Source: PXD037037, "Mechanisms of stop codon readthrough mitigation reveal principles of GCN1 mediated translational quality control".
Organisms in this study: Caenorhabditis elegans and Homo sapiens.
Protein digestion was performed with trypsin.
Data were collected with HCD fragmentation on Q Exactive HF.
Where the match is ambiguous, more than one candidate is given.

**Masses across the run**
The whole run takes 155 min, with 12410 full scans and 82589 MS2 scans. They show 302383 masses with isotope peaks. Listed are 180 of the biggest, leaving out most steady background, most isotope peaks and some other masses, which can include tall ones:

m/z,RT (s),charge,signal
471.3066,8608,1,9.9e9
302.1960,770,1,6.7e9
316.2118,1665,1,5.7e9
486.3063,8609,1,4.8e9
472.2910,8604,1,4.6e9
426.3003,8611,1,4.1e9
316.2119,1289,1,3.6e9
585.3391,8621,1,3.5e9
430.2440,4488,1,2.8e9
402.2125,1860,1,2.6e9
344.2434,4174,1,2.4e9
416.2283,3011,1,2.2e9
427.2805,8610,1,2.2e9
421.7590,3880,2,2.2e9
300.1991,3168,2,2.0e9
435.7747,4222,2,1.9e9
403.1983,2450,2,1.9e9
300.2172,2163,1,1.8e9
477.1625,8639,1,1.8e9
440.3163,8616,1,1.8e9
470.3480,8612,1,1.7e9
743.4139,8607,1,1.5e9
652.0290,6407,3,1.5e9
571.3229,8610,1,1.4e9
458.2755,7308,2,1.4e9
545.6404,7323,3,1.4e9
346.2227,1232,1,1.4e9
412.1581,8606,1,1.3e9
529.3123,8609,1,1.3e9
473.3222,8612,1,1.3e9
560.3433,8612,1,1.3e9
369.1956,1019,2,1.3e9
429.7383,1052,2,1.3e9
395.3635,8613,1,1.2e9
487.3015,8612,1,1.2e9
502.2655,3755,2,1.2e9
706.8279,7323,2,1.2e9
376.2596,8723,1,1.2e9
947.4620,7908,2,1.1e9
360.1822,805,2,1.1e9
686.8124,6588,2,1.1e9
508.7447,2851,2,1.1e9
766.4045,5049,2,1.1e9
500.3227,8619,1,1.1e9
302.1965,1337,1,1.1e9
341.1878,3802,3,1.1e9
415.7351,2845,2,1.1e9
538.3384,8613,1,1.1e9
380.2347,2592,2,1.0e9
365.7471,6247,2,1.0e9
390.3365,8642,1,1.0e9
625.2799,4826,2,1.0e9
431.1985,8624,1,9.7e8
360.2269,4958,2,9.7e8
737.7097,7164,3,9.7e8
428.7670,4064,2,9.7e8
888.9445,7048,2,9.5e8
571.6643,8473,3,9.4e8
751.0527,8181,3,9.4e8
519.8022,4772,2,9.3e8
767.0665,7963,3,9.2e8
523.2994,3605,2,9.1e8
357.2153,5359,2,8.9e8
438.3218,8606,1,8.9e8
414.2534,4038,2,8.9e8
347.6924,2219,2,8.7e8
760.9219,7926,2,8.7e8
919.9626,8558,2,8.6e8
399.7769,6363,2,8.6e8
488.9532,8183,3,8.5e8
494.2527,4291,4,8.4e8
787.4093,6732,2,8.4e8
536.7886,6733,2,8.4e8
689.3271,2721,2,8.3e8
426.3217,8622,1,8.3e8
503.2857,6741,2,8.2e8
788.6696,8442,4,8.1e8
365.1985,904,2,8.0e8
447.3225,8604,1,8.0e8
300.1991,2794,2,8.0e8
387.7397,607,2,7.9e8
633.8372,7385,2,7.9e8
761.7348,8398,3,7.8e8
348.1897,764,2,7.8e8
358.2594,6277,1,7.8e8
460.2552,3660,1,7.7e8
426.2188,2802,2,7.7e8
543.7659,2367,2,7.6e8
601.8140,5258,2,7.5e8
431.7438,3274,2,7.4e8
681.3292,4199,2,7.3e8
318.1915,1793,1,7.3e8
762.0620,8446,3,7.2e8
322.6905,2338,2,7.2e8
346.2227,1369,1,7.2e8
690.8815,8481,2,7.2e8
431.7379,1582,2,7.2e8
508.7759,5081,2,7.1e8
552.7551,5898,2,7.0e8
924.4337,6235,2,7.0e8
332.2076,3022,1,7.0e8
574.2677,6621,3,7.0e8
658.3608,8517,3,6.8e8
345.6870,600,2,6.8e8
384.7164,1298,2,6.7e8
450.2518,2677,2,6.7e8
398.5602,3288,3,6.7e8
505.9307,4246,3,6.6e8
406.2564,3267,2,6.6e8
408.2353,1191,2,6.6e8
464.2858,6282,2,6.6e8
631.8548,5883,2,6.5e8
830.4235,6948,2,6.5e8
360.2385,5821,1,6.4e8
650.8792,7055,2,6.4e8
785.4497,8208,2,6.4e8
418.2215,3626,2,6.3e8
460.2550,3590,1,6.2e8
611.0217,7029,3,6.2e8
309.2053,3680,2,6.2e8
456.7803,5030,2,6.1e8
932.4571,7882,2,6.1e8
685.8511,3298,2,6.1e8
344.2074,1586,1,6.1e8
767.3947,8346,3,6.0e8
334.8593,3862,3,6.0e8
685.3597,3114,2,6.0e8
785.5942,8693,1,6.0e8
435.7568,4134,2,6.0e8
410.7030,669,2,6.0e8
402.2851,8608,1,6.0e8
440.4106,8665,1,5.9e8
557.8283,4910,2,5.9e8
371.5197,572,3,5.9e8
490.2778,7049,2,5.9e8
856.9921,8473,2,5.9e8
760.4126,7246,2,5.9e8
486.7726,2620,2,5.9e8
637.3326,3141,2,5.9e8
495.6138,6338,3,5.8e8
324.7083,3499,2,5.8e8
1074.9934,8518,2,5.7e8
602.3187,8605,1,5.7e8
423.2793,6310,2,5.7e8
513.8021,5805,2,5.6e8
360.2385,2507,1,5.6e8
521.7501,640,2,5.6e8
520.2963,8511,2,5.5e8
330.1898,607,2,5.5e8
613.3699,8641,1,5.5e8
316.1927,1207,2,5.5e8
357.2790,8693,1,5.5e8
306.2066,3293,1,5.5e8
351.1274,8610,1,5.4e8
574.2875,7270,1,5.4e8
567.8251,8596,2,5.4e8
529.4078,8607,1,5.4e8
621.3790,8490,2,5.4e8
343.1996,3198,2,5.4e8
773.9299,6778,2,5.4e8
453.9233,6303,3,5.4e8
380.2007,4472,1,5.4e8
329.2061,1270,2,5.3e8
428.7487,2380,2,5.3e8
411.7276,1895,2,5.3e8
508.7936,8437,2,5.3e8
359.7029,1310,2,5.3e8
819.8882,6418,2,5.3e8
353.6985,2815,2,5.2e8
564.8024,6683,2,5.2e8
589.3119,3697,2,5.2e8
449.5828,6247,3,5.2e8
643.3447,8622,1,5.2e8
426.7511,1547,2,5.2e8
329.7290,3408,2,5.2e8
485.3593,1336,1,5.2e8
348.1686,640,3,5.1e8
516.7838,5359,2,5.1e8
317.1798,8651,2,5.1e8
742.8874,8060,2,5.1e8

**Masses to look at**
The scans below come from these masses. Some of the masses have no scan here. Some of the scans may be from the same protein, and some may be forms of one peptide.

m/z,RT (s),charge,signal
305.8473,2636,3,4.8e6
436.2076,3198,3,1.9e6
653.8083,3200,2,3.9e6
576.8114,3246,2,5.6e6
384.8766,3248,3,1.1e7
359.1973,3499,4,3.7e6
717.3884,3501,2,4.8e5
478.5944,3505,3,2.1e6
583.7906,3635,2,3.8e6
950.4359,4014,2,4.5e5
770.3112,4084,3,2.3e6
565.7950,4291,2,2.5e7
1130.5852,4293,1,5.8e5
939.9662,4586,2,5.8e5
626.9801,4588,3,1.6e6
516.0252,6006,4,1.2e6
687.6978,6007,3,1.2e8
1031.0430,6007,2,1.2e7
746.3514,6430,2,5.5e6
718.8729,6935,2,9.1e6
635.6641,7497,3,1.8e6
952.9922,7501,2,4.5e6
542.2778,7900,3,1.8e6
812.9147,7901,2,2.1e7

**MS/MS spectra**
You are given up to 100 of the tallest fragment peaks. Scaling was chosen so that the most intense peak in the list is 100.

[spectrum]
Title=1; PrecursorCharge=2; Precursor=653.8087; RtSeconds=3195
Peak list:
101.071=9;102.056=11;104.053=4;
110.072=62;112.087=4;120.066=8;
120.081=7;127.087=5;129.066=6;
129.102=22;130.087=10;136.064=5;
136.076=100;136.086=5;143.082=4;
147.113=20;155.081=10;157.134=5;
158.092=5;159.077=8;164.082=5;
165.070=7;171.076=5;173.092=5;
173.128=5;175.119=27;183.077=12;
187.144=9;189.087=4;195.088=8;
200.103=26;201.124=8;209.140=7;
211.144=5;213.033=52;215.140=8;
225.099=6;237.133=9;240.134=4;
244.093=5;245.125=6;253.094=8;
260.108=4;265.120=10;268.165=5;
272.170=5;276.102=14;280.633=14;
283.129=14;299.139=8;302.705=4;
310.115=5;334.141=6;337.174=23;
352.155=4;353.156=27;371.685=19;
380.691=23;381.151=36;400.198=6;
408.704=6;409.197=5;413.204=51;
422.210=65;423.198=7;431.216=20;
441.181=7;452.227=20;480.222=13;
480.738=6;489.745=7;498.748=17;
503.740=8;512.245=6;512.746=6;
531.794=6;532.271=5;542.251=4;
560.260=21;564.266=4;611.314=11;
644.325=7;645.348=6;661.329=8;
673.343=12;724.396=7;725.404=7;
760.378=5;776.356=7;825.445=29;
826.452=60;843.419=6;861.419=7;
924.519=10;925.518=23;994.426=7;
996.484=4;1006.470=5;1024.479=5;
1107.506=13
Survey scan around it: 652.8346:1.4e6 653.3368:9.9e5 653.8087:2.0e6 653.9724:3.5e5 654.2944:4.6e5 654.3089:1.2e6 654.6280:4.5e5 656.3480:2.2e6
Peptide call: HGVEHLSTYYT
How sure: 0.99
Assigned peaks:
y1-H2O	102.056
immonium H	110.072
y1	120.066
immonium Y	136.076
b2	195.088
y2-H2O	265.120
b5 2+	280.633
y2	283.129
b6 2+	337.174
b7-H2O 2+	371.685
b7 2+	380.691
b8-H2O 2+	422.210
b4	423.198
b8 2+	431.216
b9-H2O 2+	503.740
b9 2+	512.746
b5-H2O	542.251
b5	560.260
a6	645.348
b6	673.343
b7	760.378
b8-H2O	843.419
b8	861.419
a9	996.484
b9-H2O	1006.470
b9	1024.479

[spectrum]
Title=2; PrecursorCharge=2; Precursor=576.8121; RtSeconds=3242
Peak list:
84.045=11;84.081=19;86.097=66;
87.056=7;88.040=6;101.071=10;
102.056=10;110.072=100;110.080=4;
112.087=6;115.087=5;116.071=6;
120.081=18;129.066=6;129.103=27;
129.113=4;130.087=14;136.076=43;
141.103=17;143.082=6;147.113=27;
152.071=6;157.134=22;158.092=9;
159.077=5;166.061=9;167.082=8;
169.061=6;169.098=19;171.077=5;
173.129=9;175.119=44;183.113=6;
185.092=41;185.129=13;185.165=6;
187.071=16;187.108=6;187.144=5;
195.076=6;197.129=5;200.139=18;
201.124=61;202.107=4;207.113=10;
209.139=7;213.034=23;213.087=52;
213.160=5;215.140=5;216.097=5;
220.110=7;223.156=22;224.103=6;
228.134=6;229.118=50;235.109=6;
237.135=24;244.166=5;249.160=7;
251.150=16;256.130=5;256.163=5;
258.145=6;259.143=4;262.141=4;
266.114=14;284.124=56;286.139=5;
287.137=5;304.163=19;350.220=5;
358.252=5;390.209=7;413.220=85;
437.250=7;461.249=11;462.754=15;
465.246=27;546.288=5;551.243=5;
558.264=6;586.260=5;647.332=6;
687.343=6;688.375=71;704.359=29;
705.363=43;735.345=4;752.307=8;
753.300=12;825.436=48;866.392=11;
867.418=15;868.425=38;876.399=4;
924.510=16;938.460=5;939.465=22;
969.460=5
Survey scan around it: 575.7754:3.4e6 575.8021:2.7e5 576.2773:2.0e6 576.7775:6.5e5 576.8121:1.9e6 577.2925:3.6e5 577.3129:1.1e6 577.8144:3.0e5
Peptide call: DIVHINAGGTR
How sure: 0.99
Assigned peaks:
immonium L/I	86.097
immonium N	87.056
a1	88.040
immonium H	110.072
immonium R-NH3	112.087
immonium R	129.113
y1-NH3	158.092
y1	175.119
a2	201.124
internal GGT	216.097
b2	229.118
y2-NH3	259.143
internal AGGT	287.137
internal IVH	350.220
y4	390.209
y8 2+	413.220
a4	437.250
y5	461.249
y9 2+	462.754
b4	465.246
y6-NH3	558.264
y7	688.375
y8	825.436
y9	924.510

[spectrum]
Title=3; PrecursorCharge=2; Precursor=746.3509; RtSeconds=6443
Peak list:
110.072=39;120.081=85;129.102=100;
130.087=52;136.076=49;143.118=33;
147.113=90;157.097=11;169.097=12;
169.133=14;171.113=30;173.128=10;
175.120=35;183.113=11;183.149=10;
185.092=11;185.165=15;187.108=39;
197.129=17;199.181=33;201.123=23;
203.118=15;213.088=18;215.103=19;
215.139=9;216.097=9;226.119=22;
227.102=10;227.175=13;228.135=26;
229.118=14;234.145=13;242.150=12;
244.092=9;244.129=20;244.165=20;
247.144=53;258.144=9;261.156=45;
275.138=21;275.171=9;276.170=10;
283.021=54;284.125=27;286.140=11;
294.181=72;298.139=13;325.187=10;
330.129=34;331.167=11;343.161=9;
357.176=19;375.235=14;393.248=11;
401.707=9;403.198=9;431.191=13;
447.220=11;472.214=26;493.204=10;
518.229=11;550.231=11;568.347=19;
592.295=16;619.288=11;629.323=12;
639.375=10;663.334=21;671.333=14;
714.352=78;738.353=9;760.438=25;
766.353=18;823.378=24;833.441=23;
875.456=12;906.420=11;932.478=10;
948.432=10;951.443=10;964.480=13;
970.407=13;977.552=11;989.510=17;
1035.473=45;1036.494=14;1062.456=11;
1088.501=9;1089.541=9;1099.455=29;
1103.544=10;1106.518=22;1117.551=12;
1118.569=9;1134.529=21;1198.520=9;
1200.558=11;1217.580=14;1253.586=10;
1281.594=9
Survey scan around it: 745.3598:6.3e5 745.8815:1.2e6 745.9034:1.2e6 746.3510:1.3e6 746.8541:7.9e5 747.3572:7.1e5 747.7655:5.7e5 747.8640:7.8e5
Peptide call: READFFGM[+15.9949]EVFK
How sure: 0.99
Assigned peaks:
immonium F	120.081
y1-H2O	129.102
y1-NH3	130.087
y1	147.113
y2-H2O	276.170
y2	294.181
y3	393.248
b4	472.214
b9 2+	550.231
b5	619.288
precursor-CH4SO 2+	714.352
a6	738.353
b6	766.353
b7	823.378
b8	970.407
b9	1099.455
b10-CH4SO	1134.529
b10	1198.520
b11-CH4SO	1281.594

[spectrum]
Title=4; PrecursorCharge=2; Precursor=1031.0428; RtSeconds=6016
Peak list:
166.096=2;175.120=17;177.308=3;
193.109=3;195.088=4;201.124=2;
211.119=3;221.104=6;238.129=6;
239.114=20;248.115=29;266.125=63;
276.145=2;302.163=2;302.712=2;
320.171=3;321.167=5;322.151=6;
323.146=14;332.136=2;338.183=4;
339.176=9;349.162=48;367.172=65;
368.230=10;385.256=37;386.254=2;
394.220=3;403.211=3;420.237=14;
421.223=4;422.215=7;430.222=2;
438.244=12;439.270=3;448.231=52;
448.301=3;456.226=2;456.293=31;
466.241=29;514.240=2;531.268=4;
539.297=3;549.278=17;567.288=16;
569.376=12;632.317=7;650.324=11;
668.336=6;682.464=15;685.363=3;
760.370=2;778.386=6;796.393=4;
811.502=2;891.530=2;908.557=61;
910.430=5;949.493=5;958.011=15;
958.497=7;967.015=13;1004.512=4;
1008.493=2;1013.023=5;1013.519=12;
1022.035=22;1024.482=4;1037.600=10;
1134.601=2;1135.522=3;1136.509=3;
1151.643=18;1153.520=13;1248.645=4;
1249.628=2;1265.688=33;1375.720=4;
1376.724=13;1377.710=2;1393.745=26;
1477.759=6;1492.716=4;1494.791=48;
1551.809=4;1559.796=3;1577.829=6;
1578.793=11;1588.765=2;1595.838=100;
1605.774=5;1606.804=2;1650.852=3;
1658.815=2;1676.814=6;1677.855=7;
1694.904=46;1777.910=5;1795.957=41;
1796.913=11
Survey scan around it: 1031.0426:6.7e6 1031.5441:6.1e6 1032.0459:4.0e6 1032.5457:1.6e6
Peptide call: GAHTVTTQNNEPELLAPLR
How sure: 0.99
Assigned peaks:
y1	175.120
internal TV	201.124
internal HT-CO	211.119
internal HT-H2O	221.104
a3	238.129
internal HT	239.114
b3-H2O	248.115
b3	266.125
internal HTV-H2O	320.171
internal HTV	338.183
a4	339.176
b4-H2O	349.162
b4	367.172
y3-NH3	368.230
y3	385.256
a5	438.244
y4-NH3	439.270
b5-H2O	448.231
y4	456.293
b5	466.241
a6	539.297
b6-H2O	549.278
b6	567.288
y5	569.376
b7-H2O	650.324
b7	668.336
y6	682.464
b8-H2O	778.386
b8	796.393
y7	811.502
y8-NH3	891.530
y8	908.557
b9	910.430
y17-H2O 2+	958.011
y17-NH3 2+	958.497
y17 2+	967.015
precursor-H2O 2+	1022.035
b10	1024.482
y9	1037.600
b11-H2O	1135.522
y10	1151.643
b11	1153.520
y11	1265.688
y12-NH3	1376.724
y12	1393.745
y13-NH3	1477.759
b14	1492.716
y13	1494.791
y14-H2O	1577.829
b15-NH3	1588.765
y14	1595.838
b15	1605.774
b16-H2O	1658.815
b16	1676.814
y15	1694.904
y16	1795.957

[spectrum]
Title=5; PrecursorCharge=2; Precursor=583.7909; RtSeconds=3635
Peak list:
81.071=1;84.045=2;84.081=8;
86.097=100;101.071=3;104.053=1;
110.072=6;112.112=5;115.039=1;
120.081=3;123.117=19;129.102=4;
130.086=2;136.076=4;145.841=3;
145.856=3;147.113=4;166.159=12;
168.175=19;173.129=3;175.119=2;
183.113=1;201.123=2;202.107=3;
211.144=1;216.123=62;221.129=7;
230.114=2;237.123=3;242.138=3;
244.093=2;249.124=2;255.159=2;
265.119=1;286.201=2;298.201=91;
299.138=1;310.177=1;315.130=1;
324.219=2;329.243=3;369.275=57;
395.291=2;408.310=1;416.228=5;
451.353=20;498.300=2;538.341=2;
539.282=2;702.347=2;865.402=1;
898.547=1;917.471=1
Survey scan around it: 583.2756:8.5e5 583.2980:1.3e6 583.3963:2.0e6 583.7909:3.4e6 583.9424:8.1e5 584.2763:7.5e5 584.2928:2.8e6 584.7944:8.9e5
Peptide call: LSTYYTQYK
How sure: 0.90
Assigned peaks:
immonium Q-NH3	84.045
immonium K-NH3	84.081
immonium L/I	86.097
immonium Q	101.071
y1-H2O	129.102
y1-NH3	130.086
immonium Y	136.076
y1	147.113
a2	173.129
b2-H2O	183.113
b2	201.123
y2	310.177
y4	539.282
y5	702.347
y6	865.402

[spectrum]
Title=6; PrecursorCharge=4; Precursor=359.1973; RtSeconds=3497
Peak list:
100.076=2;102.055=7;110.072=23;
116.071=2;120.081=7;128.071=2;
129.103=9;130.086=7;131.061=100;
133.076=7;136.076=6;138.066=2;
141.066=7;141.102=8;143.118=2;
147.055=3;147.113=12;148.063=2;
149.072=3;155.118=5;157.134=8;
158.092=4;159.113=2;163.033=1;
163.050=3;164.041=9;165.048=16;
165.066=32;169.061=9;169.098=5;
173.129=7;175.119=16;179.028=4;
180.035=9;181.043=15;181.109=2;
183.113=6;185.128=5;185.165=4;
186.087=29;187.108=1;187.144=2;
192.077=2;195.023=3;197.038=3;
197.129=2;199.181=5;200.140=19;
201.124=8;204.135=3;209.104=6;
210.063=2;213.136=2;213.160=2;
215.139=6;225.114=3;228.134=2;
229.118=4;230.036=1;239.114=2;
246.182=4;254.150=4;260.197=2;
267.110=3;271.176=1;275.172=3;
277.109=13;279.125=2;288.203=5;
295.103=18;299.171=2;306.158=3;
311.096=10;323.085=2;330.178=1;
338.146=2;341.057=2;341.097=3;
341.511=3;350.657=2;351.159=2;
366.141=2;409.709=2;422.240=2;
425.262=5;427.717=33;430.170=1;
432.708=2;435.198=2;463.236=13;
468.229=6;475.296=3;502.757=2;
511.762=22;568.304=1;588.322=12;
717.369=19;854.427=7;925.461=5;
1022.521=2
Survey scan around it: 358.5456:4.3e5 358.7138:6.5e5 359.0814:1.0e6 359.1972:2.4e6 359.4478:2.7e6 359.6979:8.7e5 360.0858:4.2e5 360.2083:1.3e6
Peptide call: IANIPAHEYHIR
How sure: 0.99
Assigned peaks:
immonium E	102.055
immonium H	110.072
immonium Y	136.076
a2	157.134
y1-NH3	158.092
y1	175.119
b2	185.128
y3 2+	213.136
a3	271.176
y2	288.203
b3	299.171
internal PAH	306.158
internal AHE	338.146
y8 3+	341.511
y3	425.262
y6 2+	427.717
internal HEY	430.170
internal PAHE	435.198
y7 2+	463.236
y8-H2O 2+	502.757
y8 2+	511.762
y9 2+	568.304
y4	588.322
y5	717.369
y6	854.427
y7	925.461
y8	1022.521

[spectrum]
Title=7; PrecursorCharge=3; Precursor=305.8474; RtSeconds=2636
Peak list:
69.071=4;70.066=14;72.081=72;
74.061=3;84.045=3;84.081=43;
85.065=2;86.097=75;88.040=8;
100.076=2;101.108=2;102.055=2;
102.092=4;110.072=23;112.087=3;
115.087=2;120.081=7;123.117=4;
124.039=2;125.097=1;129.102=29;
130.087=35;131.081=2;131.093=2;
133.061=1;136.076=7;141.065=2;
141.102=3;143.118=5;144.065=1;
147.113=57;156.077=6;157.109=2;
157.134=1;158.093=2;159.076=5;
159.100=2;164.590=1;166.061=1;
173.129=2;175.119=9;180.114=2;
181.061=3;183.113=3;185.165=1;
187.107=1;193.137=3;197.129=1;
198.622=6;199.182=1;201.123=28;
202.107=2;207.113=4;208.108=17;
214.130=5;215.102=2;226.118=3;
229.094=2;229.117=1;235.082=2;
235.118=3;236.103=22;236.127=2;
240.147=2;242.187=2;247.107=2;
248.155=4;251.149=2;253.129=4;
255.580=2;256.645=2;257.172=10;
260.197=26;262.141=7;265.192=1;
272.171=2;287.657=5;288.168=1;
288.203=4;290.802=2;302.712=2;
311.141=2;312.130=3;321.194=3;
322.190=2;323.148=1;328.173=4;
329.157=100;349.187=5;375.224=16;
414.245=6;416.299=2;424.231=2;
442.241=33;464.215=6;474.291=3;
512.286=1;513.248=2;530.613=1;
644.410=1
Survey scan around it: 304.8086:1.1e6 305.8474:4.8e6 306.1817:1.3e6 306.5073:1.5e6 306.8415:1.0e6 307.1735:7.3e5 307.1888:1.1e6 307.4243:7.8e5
Peptide call: RGDLVDIK
How sure: 0.99
Assigned peaks:
immonium V	72.081
y1 2+	74.061
immonium K-NH3	84.081
immonium L/I	86.097
immonium D	88.040
immonium K	101.108
immonium R-NH3	112.087
y1-H2O	129.102
y1-NH3	130.087
y1	147.113
b3-H2O 2+	156.077
internal VD-CO	187.107
internal DL-CO	201.123
b2	214.130
internal VD	215.102
internal DL	229.117
y2-H2O	242.187
y2	260.197
b3-NH3	312.130
b3	329.157
y3	375.224
a4	414.245
b4-H2O	424.231
b4	442.241
y4	474.291

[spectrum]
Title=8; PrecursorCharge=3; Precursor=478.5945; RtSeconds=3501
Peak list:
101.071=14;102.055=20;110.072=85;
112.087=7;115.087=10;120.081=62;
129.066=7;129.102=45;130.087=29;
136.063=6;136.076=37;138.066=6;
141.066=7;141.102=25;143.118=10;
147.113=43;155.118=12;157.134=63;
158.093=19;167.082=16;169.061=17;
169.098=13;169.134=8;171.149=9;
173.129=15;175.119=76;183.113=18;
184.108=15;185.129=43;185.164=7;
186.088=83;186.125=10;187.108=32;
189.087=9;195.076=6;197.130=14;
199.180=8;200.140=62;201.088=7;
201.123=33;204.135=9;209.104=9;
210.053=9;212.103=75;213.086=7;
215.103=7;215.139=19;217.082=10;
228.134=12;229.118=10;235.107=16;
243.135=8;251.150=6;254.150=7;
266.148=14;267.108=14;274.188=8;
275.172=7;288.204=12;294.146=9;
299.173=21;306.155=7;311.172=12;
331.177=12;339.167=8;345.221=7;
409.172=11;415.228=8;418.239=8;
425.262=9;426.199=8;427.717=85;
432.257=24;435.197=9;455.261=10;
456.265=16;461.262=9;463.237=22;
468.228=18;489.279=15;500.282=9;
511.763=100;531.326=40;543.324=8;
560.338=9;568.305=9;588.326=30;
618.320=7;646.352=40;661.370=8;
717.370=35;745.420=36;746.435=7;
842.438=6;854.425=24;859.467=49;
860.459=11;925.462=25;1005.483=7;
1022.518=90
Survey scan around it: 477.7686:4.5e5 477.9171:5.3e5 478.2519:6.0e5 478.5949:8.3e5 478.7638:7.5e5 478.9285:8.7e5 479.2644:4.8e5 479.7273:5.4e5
The same neutral mass as scan 6, in a different charge state and at about the same time. Shared peaks include that scan's y5, y6, y6 2+, y7, y7 2+, y8, y8 2+ and y9 2+.
Peptide call: IANIPAHEYHIR
How sure: 0.99
Assigned peaks:
immonium E	102.055
immonium H	110.072
immonium R-NH3	112.087
immonium Y	136.076
a2	157.134
y1-NH3	158.093
y1	175.119
b2	185.129
y2	288.204
b3	299.173
internal PAH	306.155
y3	425.262
y6 2+	427.717
internal PAHE	435.197
y7 2+	463.237
y8 2+	511.763
y9 2+	568.305
y4	588.326
y5	717.370
y6	854.425
y7	925.462
y8-NH3	1005.483
y8	1022.518

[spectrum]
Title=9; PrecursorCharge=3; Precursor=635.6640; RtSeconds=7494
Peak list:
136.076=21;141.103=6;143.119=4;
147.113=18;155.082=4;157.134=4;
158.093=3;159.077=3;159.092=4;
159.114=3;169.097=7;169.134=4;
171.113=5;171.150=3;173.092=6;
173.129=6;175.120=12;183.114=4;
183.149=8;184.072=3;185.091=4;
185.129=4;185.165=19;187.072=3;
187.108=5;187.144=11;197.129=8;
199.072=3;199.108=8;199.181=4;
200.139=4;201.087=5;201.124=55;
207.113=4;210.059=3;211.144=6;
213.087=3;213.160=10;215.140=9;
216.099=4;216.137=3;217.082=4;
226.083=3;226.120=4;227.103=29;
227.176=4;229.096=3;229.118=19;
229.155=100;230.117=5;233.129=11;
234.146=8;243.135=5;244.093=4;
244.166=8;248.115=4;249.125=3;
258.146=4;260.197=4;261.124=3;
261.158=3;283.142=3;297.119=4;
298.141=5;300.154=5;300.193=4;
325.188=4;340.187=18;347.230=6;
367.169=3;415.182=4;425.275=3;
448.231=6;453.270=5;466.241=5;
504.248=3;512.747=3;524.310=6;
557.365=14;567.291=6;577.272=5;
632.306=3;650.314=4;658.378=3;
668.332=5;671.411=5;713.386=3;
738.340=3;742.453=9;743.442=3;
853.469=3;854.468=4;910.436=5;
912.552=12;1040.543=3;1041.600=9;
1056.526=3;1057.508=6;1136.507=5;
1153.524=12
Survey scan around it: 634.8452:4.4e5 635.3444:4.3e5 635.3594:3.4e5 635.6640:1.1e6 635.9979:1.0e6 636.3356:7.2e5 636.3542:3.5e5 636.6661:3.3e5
Against scan 4, this peptide measures about 156.10 Da lighter. Shared peaks include that scan's b4, b5, b6, b7, b9 and b11. Moved by the same mass: that scan's y3 to 229.155 (y2 here), y4 to 300.193 (y3 here).
Peptide call: GAHTVTTQNNEPELLAPL
How sure: 0.99
Assigned peaks:
y2-H2O	211.144
y2	229.155
b3-H2O	248.115
y3	300.193
internal PEL	340.187
b4	367.169
b5-H2O	448.231
internal PELL	453.270
b5	466.241
b10 2+	512.747
internal PELLA	524.310
b6	567.291
b11 2+	577.272
b7-H2O	650.314
b7	668.332
b14-NH3 2+	738.340
b9	910.436
b11-NH3	1136.507
b11	1153.524

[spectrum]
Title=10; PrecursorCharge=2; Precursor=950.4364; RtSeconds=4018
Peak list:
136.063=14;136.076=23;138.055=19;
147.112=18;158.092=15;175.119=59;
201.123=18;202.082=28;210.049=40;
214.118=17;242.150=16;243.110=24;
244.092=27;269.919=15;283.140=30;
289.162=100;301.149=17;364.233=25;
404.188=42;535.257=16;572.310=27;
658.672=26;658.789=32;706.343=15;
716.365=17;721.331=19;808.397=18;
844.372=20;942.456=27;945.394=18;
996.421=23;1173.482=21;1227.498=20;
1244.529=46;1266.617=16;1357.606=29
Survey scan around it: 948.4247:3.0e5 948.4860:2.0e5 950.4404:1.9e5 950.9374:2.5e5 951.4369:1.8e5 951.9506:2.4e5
Peptide call: NSVNQIANNTYYNN[+0.9840]GGR
How sure: 0.98
Assigned peaks:
immonium Y	136.076
y1-NH3	158.092
y1	175.119
b2	202.082
internal VN	214.118
internal QI	242.150
internal NQ	243.110
b3-H2O	283.140
y3	289.162
b3	301.149
y4	404.188
y7	844.372
y8	945.394
y10	1173.482
y11-NH3	1227.498
y11	1244.529
y12	1357.606

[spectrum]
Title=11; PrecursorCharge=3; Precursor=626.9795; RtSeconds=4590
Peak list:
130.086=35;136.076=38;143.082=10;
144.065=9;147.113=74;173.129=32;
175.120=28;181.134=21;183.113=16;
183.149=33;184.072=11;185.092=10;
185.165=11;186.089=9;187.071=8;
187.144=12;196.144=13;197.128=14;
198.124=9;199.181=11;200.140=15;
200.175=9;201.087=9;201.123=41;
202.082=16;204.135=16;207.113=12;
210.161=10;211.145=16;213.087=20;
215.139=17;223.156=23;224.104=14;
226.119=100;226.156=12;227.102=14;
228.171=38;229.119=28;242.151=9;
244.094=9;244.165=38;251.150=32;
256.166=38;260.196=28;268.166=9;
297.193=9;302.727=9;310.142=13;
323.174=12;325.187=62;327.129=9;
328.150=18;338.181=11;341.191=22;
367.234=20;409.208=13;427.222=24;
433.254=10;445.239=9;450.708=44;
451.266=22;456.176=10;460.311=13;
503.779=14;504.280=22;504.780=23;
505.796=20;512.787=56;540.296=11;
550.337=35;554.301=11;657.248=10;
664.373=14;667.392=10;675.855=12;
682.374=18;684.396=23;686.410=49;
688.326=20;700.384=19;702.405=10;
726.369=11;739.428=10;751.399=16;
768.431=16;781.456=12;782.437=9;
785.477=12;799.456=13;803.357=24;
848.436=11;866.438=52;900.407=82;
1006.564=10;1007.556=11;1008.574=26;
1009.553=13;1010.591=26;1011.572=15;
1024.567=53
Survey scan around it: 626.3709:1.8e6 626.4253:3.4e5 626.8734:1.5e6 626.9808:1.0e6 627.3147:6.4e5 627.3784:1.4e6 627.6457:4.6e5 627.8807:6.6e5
Peptide call: HISLVNSDIPDNESNPK
How sure: 0.99
Assigned peaks:
y1-NH3	130.086
y1	147.113
a2	223.156
y2-H2O	226.156
y2	244.165
b2	251.150
internal PDN	327.129
b3	338.181
b4-H2O	433.254
y4	445.239
y8 2+	450.708
b4	451.266
internal PDNE	456.176
b5	550.337
internal PDNESN	657.248
b6	664.373
y6	688.326
y7	803.357
b8-H2O	848.436
b8	866.438
y8	900.407

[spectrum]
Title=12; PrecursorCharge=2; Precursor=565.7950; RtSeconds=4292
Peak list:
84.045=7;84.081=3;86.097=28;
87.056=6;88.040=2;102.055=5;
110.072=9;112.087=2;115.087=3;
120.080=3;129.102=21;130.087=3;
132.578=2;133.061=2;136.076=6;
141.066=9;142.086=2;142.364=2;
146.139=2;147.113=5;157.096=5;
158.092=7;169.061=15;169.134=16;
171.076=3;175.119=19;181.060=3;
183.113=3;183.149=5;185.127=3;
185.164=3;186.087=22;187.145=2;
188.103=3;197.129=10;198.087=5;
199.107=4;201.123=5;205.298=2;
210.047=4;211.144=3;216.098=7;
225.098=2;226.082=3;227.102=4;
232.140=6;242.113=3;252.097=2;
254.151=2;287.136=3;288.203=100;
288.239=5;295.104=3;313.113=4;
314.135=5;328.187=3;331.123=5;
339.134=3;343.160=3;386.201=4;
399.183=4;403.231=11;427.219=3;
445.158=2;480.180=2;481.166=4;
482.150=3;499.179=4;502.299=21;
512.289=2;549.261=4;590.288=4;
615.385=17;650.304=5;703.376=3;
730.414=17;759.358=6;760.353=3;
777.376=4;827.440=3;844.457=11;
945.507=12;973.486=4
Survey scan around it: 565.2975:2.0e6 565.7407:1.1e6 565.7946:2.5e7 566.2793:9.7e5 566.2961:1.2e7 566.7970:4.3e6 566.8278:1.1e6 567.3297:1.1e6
Peptide call: ANTNDIVDIR
How sure: 0.99
Assigned peaks:
immonium L/I	86.097
immonium N	87.056
immonium D	88.040
immonium R-NH3	112.087
a2	158.092
b2-NH3	169.061
y1	175.119
b2	186.087
internal NT-CO	188.103
internal NT-H2O	198.087
internal NT	216.098
b3	287.136
y2	288.203
internal TND-H2O	313.113
internal DIV	328.187
internal TND	331.123
internal NDI	343.160
y3-NH3	386.201
y3	403.231
b5-NH3	499.179
y4	502.299
y5	615.385
y6	730.414
y7-NH3	827.440
y7	844.457
y8	945.507

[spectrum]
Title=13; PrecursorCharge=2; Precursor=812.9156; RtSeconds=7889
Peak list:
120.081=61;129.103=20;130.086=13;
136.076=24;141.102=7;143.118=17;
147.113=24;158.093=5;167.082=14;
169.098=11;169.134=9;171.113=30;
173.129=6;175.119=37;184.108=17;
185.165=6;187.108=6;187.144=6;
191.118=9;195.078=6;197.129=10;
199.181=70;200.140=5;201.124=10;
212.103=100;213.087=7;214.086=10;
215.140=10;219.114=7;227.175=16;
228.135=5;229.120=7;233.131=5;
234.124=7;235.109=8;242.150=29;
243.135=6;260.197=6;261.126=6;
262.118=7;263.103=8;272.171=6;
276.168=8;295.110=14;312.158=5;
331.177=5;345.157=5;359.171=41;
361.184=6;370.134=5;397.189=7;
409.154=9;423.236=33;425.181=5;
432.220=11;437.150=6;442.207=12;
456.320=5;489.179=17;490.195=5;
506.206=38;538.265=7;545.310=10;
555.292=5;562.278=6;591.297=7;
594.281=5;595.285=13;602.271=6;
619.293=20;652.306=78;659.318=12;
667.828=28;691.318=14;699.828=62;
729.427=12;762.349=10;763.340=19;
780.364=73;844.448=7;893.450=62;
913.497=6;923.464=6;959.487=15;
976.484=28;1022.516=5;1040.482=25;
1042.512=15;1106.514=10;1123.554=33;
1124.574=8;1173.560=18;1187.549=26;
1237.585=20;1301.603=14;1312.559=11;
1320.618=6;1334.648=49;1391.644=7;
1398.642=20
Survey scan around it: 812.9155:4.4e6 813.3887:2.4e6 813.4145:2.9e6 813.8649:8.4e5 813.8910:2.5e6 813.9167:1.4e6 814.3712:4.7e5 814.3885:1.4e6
Peptide call: IIPNFM[+15.9949]IQGGDFTR
How sure: 0.99
Assigned peaks:
immonium F	120.081
y1-NH3	158.093
y1	175.119
a2	199.181
b2	227.175
y2	276.168
internal PNF	359.171
internal NFM[+15.9949]	409.154
y3	423.236
internal PNFM[+15.9949]	506.206
y4	538.265
y10-CH4SO 2+	562.278
y10 2+	594.281
y5	595.285
internal PNFM[+15.9949]I	619.293
y6	652.306
y12-CH4SO 2+	667.828
y12-NH3 2+	691.318
y12 2+	699.828
y7-H2O	762.349
y7-NH3	763.340
y7	780.364
y8	893.450
y9-CH4SO	976.484
y9	1040.482
y10-CH4SO	1123.554
y10	1187.549
y11	1301.603
y12-CH4SO	1334.648
y12	1398.642

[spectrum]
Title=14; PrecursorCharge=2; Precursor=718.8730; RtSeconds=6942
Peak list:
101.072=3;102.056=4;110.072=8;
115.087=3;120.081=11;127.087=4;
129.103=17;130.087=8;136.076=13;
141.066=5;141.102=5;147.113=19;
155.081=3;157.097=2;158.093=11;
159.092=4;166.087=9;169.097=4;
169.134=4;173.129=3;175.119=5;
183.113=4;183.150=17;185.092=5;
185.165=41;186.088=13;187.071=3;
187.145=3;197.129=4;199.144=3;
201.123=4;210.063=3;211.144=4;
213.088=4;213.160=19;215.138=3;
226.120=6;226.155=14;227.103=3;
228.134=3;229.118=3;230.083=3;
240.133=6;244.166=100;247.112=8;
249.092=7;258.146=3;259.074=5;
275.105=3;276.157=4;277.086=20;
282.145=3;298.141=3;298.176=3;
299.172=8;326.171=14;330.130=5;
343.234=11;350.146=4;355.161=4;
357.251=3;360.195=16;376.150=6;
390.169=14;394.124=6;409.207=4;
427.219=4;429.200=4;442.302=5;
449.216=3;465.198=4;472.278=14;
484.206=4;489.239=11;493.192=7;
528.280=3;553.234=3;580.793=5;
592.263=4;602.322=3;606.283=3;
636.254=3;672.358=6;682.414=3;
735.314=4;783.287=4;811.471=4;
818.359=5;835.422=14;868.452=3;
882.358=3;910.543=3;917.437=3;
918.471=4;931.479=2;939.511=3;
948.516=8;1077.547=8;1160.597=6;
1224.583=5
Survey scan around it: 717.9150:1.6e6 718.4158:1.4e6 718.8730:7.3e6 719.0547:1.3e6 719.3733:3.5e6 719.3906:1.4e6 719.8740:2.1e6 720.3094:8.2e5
Peptide call: IVM[+15.9949]ELYDDVVPK
How sure: 0.99
Assigned peaks:
immonium E	102.056
y1-H2O	129.103
y1-NH3	130.087
immonium Y	136.076
y1	147.113
a2	185.165
b2	213.160
y2-H2O	226.155
y2	244.166
internal DDV	330.130
y3	343.234
b3	360.195
internal M[+15.9949]EL	390.169
internal YDD	394.124
y7-H2O 2+	409.207
internal DDVV	429.200
y4	442.302
b4	489.239
internal YDDV	493.192
internal M[+15.9949]ELY	553.234
b5	602.322
y6	672.358
y7	835.422
y8-NH3	931.479
y9	1077.547
y10	1224.583

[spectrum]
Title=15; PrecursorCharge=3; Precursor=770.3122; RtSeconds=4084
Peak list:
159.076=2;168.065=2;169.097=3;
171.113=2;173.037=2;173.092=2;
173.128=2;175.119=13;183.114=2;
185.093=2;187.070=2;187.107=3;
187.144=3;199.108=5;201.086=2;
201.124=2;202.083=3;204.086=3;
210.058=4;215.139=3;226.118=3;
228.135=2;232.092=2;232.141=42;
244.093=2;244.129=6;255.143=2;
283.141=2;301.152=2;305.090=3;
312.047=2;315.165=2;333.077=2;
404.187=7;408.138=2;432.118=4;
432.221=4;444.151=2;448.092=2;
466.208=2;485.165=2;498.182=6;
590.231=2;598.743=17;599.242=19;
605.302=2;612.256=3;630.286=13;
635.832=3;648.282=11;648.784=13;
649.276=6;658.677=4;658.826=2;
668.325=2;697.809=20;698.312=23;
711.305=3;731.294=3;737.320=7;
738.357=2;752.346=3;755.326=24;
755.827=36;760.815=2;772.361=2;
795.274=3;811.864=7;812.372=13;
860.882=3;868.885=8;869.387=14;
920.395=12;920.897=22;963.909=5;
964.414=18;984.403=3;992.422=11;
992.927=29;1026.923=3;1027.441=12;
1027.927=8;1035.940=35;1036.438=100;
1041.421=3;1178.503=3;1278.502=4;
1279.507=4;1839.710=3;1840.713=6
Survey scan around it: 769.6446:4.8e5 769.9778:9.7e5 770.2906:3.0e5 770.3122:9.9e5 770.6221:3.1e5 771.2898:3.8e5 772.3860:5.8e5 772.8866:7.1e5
Peptide call: unassigned

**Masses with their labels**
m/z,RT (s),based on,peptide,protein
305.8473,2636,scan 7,RGDLVDIK,rpl-21
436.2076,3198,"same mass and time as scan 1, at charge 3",HGVEHLSTYYT,rpl-21
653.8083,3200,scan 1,HGVEHLSTYYT,rpl-21
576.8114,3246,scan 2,DIVHINAGGTR,BTB domain-containing protein (Q20476)
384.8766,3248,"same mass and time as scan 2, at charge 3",DIVHINAGGTR,BTB domain-containing protein (Q20476)
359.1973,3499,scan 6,IANIPAHEYHIR,mrpl-35
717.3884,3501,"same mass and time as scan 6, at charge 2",IANIPAHEYHIR,mrpl-35
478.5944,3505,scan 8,IANIPAHEYHIR,mrpl-35
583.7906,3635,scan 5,LSTYYTQYK,rpl-21
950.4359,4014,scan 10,NSVNQIANNTYYNN[+0.9840]GGR,BTB domain-containing protein (Q20476)
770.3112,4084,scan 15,unassigned,-
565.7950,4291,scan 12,ANTNDIVDIR,BTB domain-containing protein (Q20476)
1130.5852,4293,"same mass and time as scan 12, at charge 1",ANTNDIVDIR,BTB domain-containing protein (Q20476)
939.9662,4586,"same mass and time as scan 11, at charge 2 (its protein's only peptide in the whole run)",HISLVNSDIPDNESNPK,sec-16a.2 (rests on one peptide)
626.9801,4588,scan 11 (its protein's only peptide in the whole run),HISLVNSDIPDNESNPK,sec-16a.2 (rests on one peptide)
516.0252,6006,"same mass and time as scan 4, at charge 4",GAHTVTTQNNEPELLAPLR,rpl-21
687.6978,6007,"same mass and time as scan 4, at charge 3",GAHTVTTQNNEPELLAPLR,rpl-21
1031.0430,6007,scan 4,GAHTVTTQNNEPELLAPLR,rpl-21
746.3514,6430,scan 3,READFFGM[+15.9949]EVFK,BTB domain-containing protein (Q20476)
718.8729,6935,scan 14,IVM[+15.9949]ELYDDVVPK,cyn-3
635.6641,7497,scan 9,GAHTVTTQNNEPELLAPL,rpl-21
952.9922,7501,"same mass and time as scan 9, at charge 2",GAHTVTTQNNEPELLAPL,rpl-21
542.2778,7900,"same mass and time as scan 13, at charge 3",IIPNFM[+15.9949]IQGGDFTR,cyn-3
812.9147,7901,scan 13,IIPNFM[+15.9949]IQGGDFTR,cyn-3

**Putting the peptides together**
- Scans 1, 4, 5, 7 and 9: 5 peptides of Large ribosomal subunit protein eL21 (rpl-21, P34334). These scans cover residues 22-43 and 138-156 of its 161 residues.
- Scans 2, 3, 10 and 12: 4 peptides of BTB domain-containing protein (CELE_F46G10.1, Q20476). These scans cover residues 34-44, 124-135 and 151-177 of its 178 residues.
- Scans 13 and 14: 2 peptides of Peptidyl-prolyl cis-trans isomerase 3 (cyn-3, P52011). These scans cover residues 20-31 and 63-76 of its 173 residues.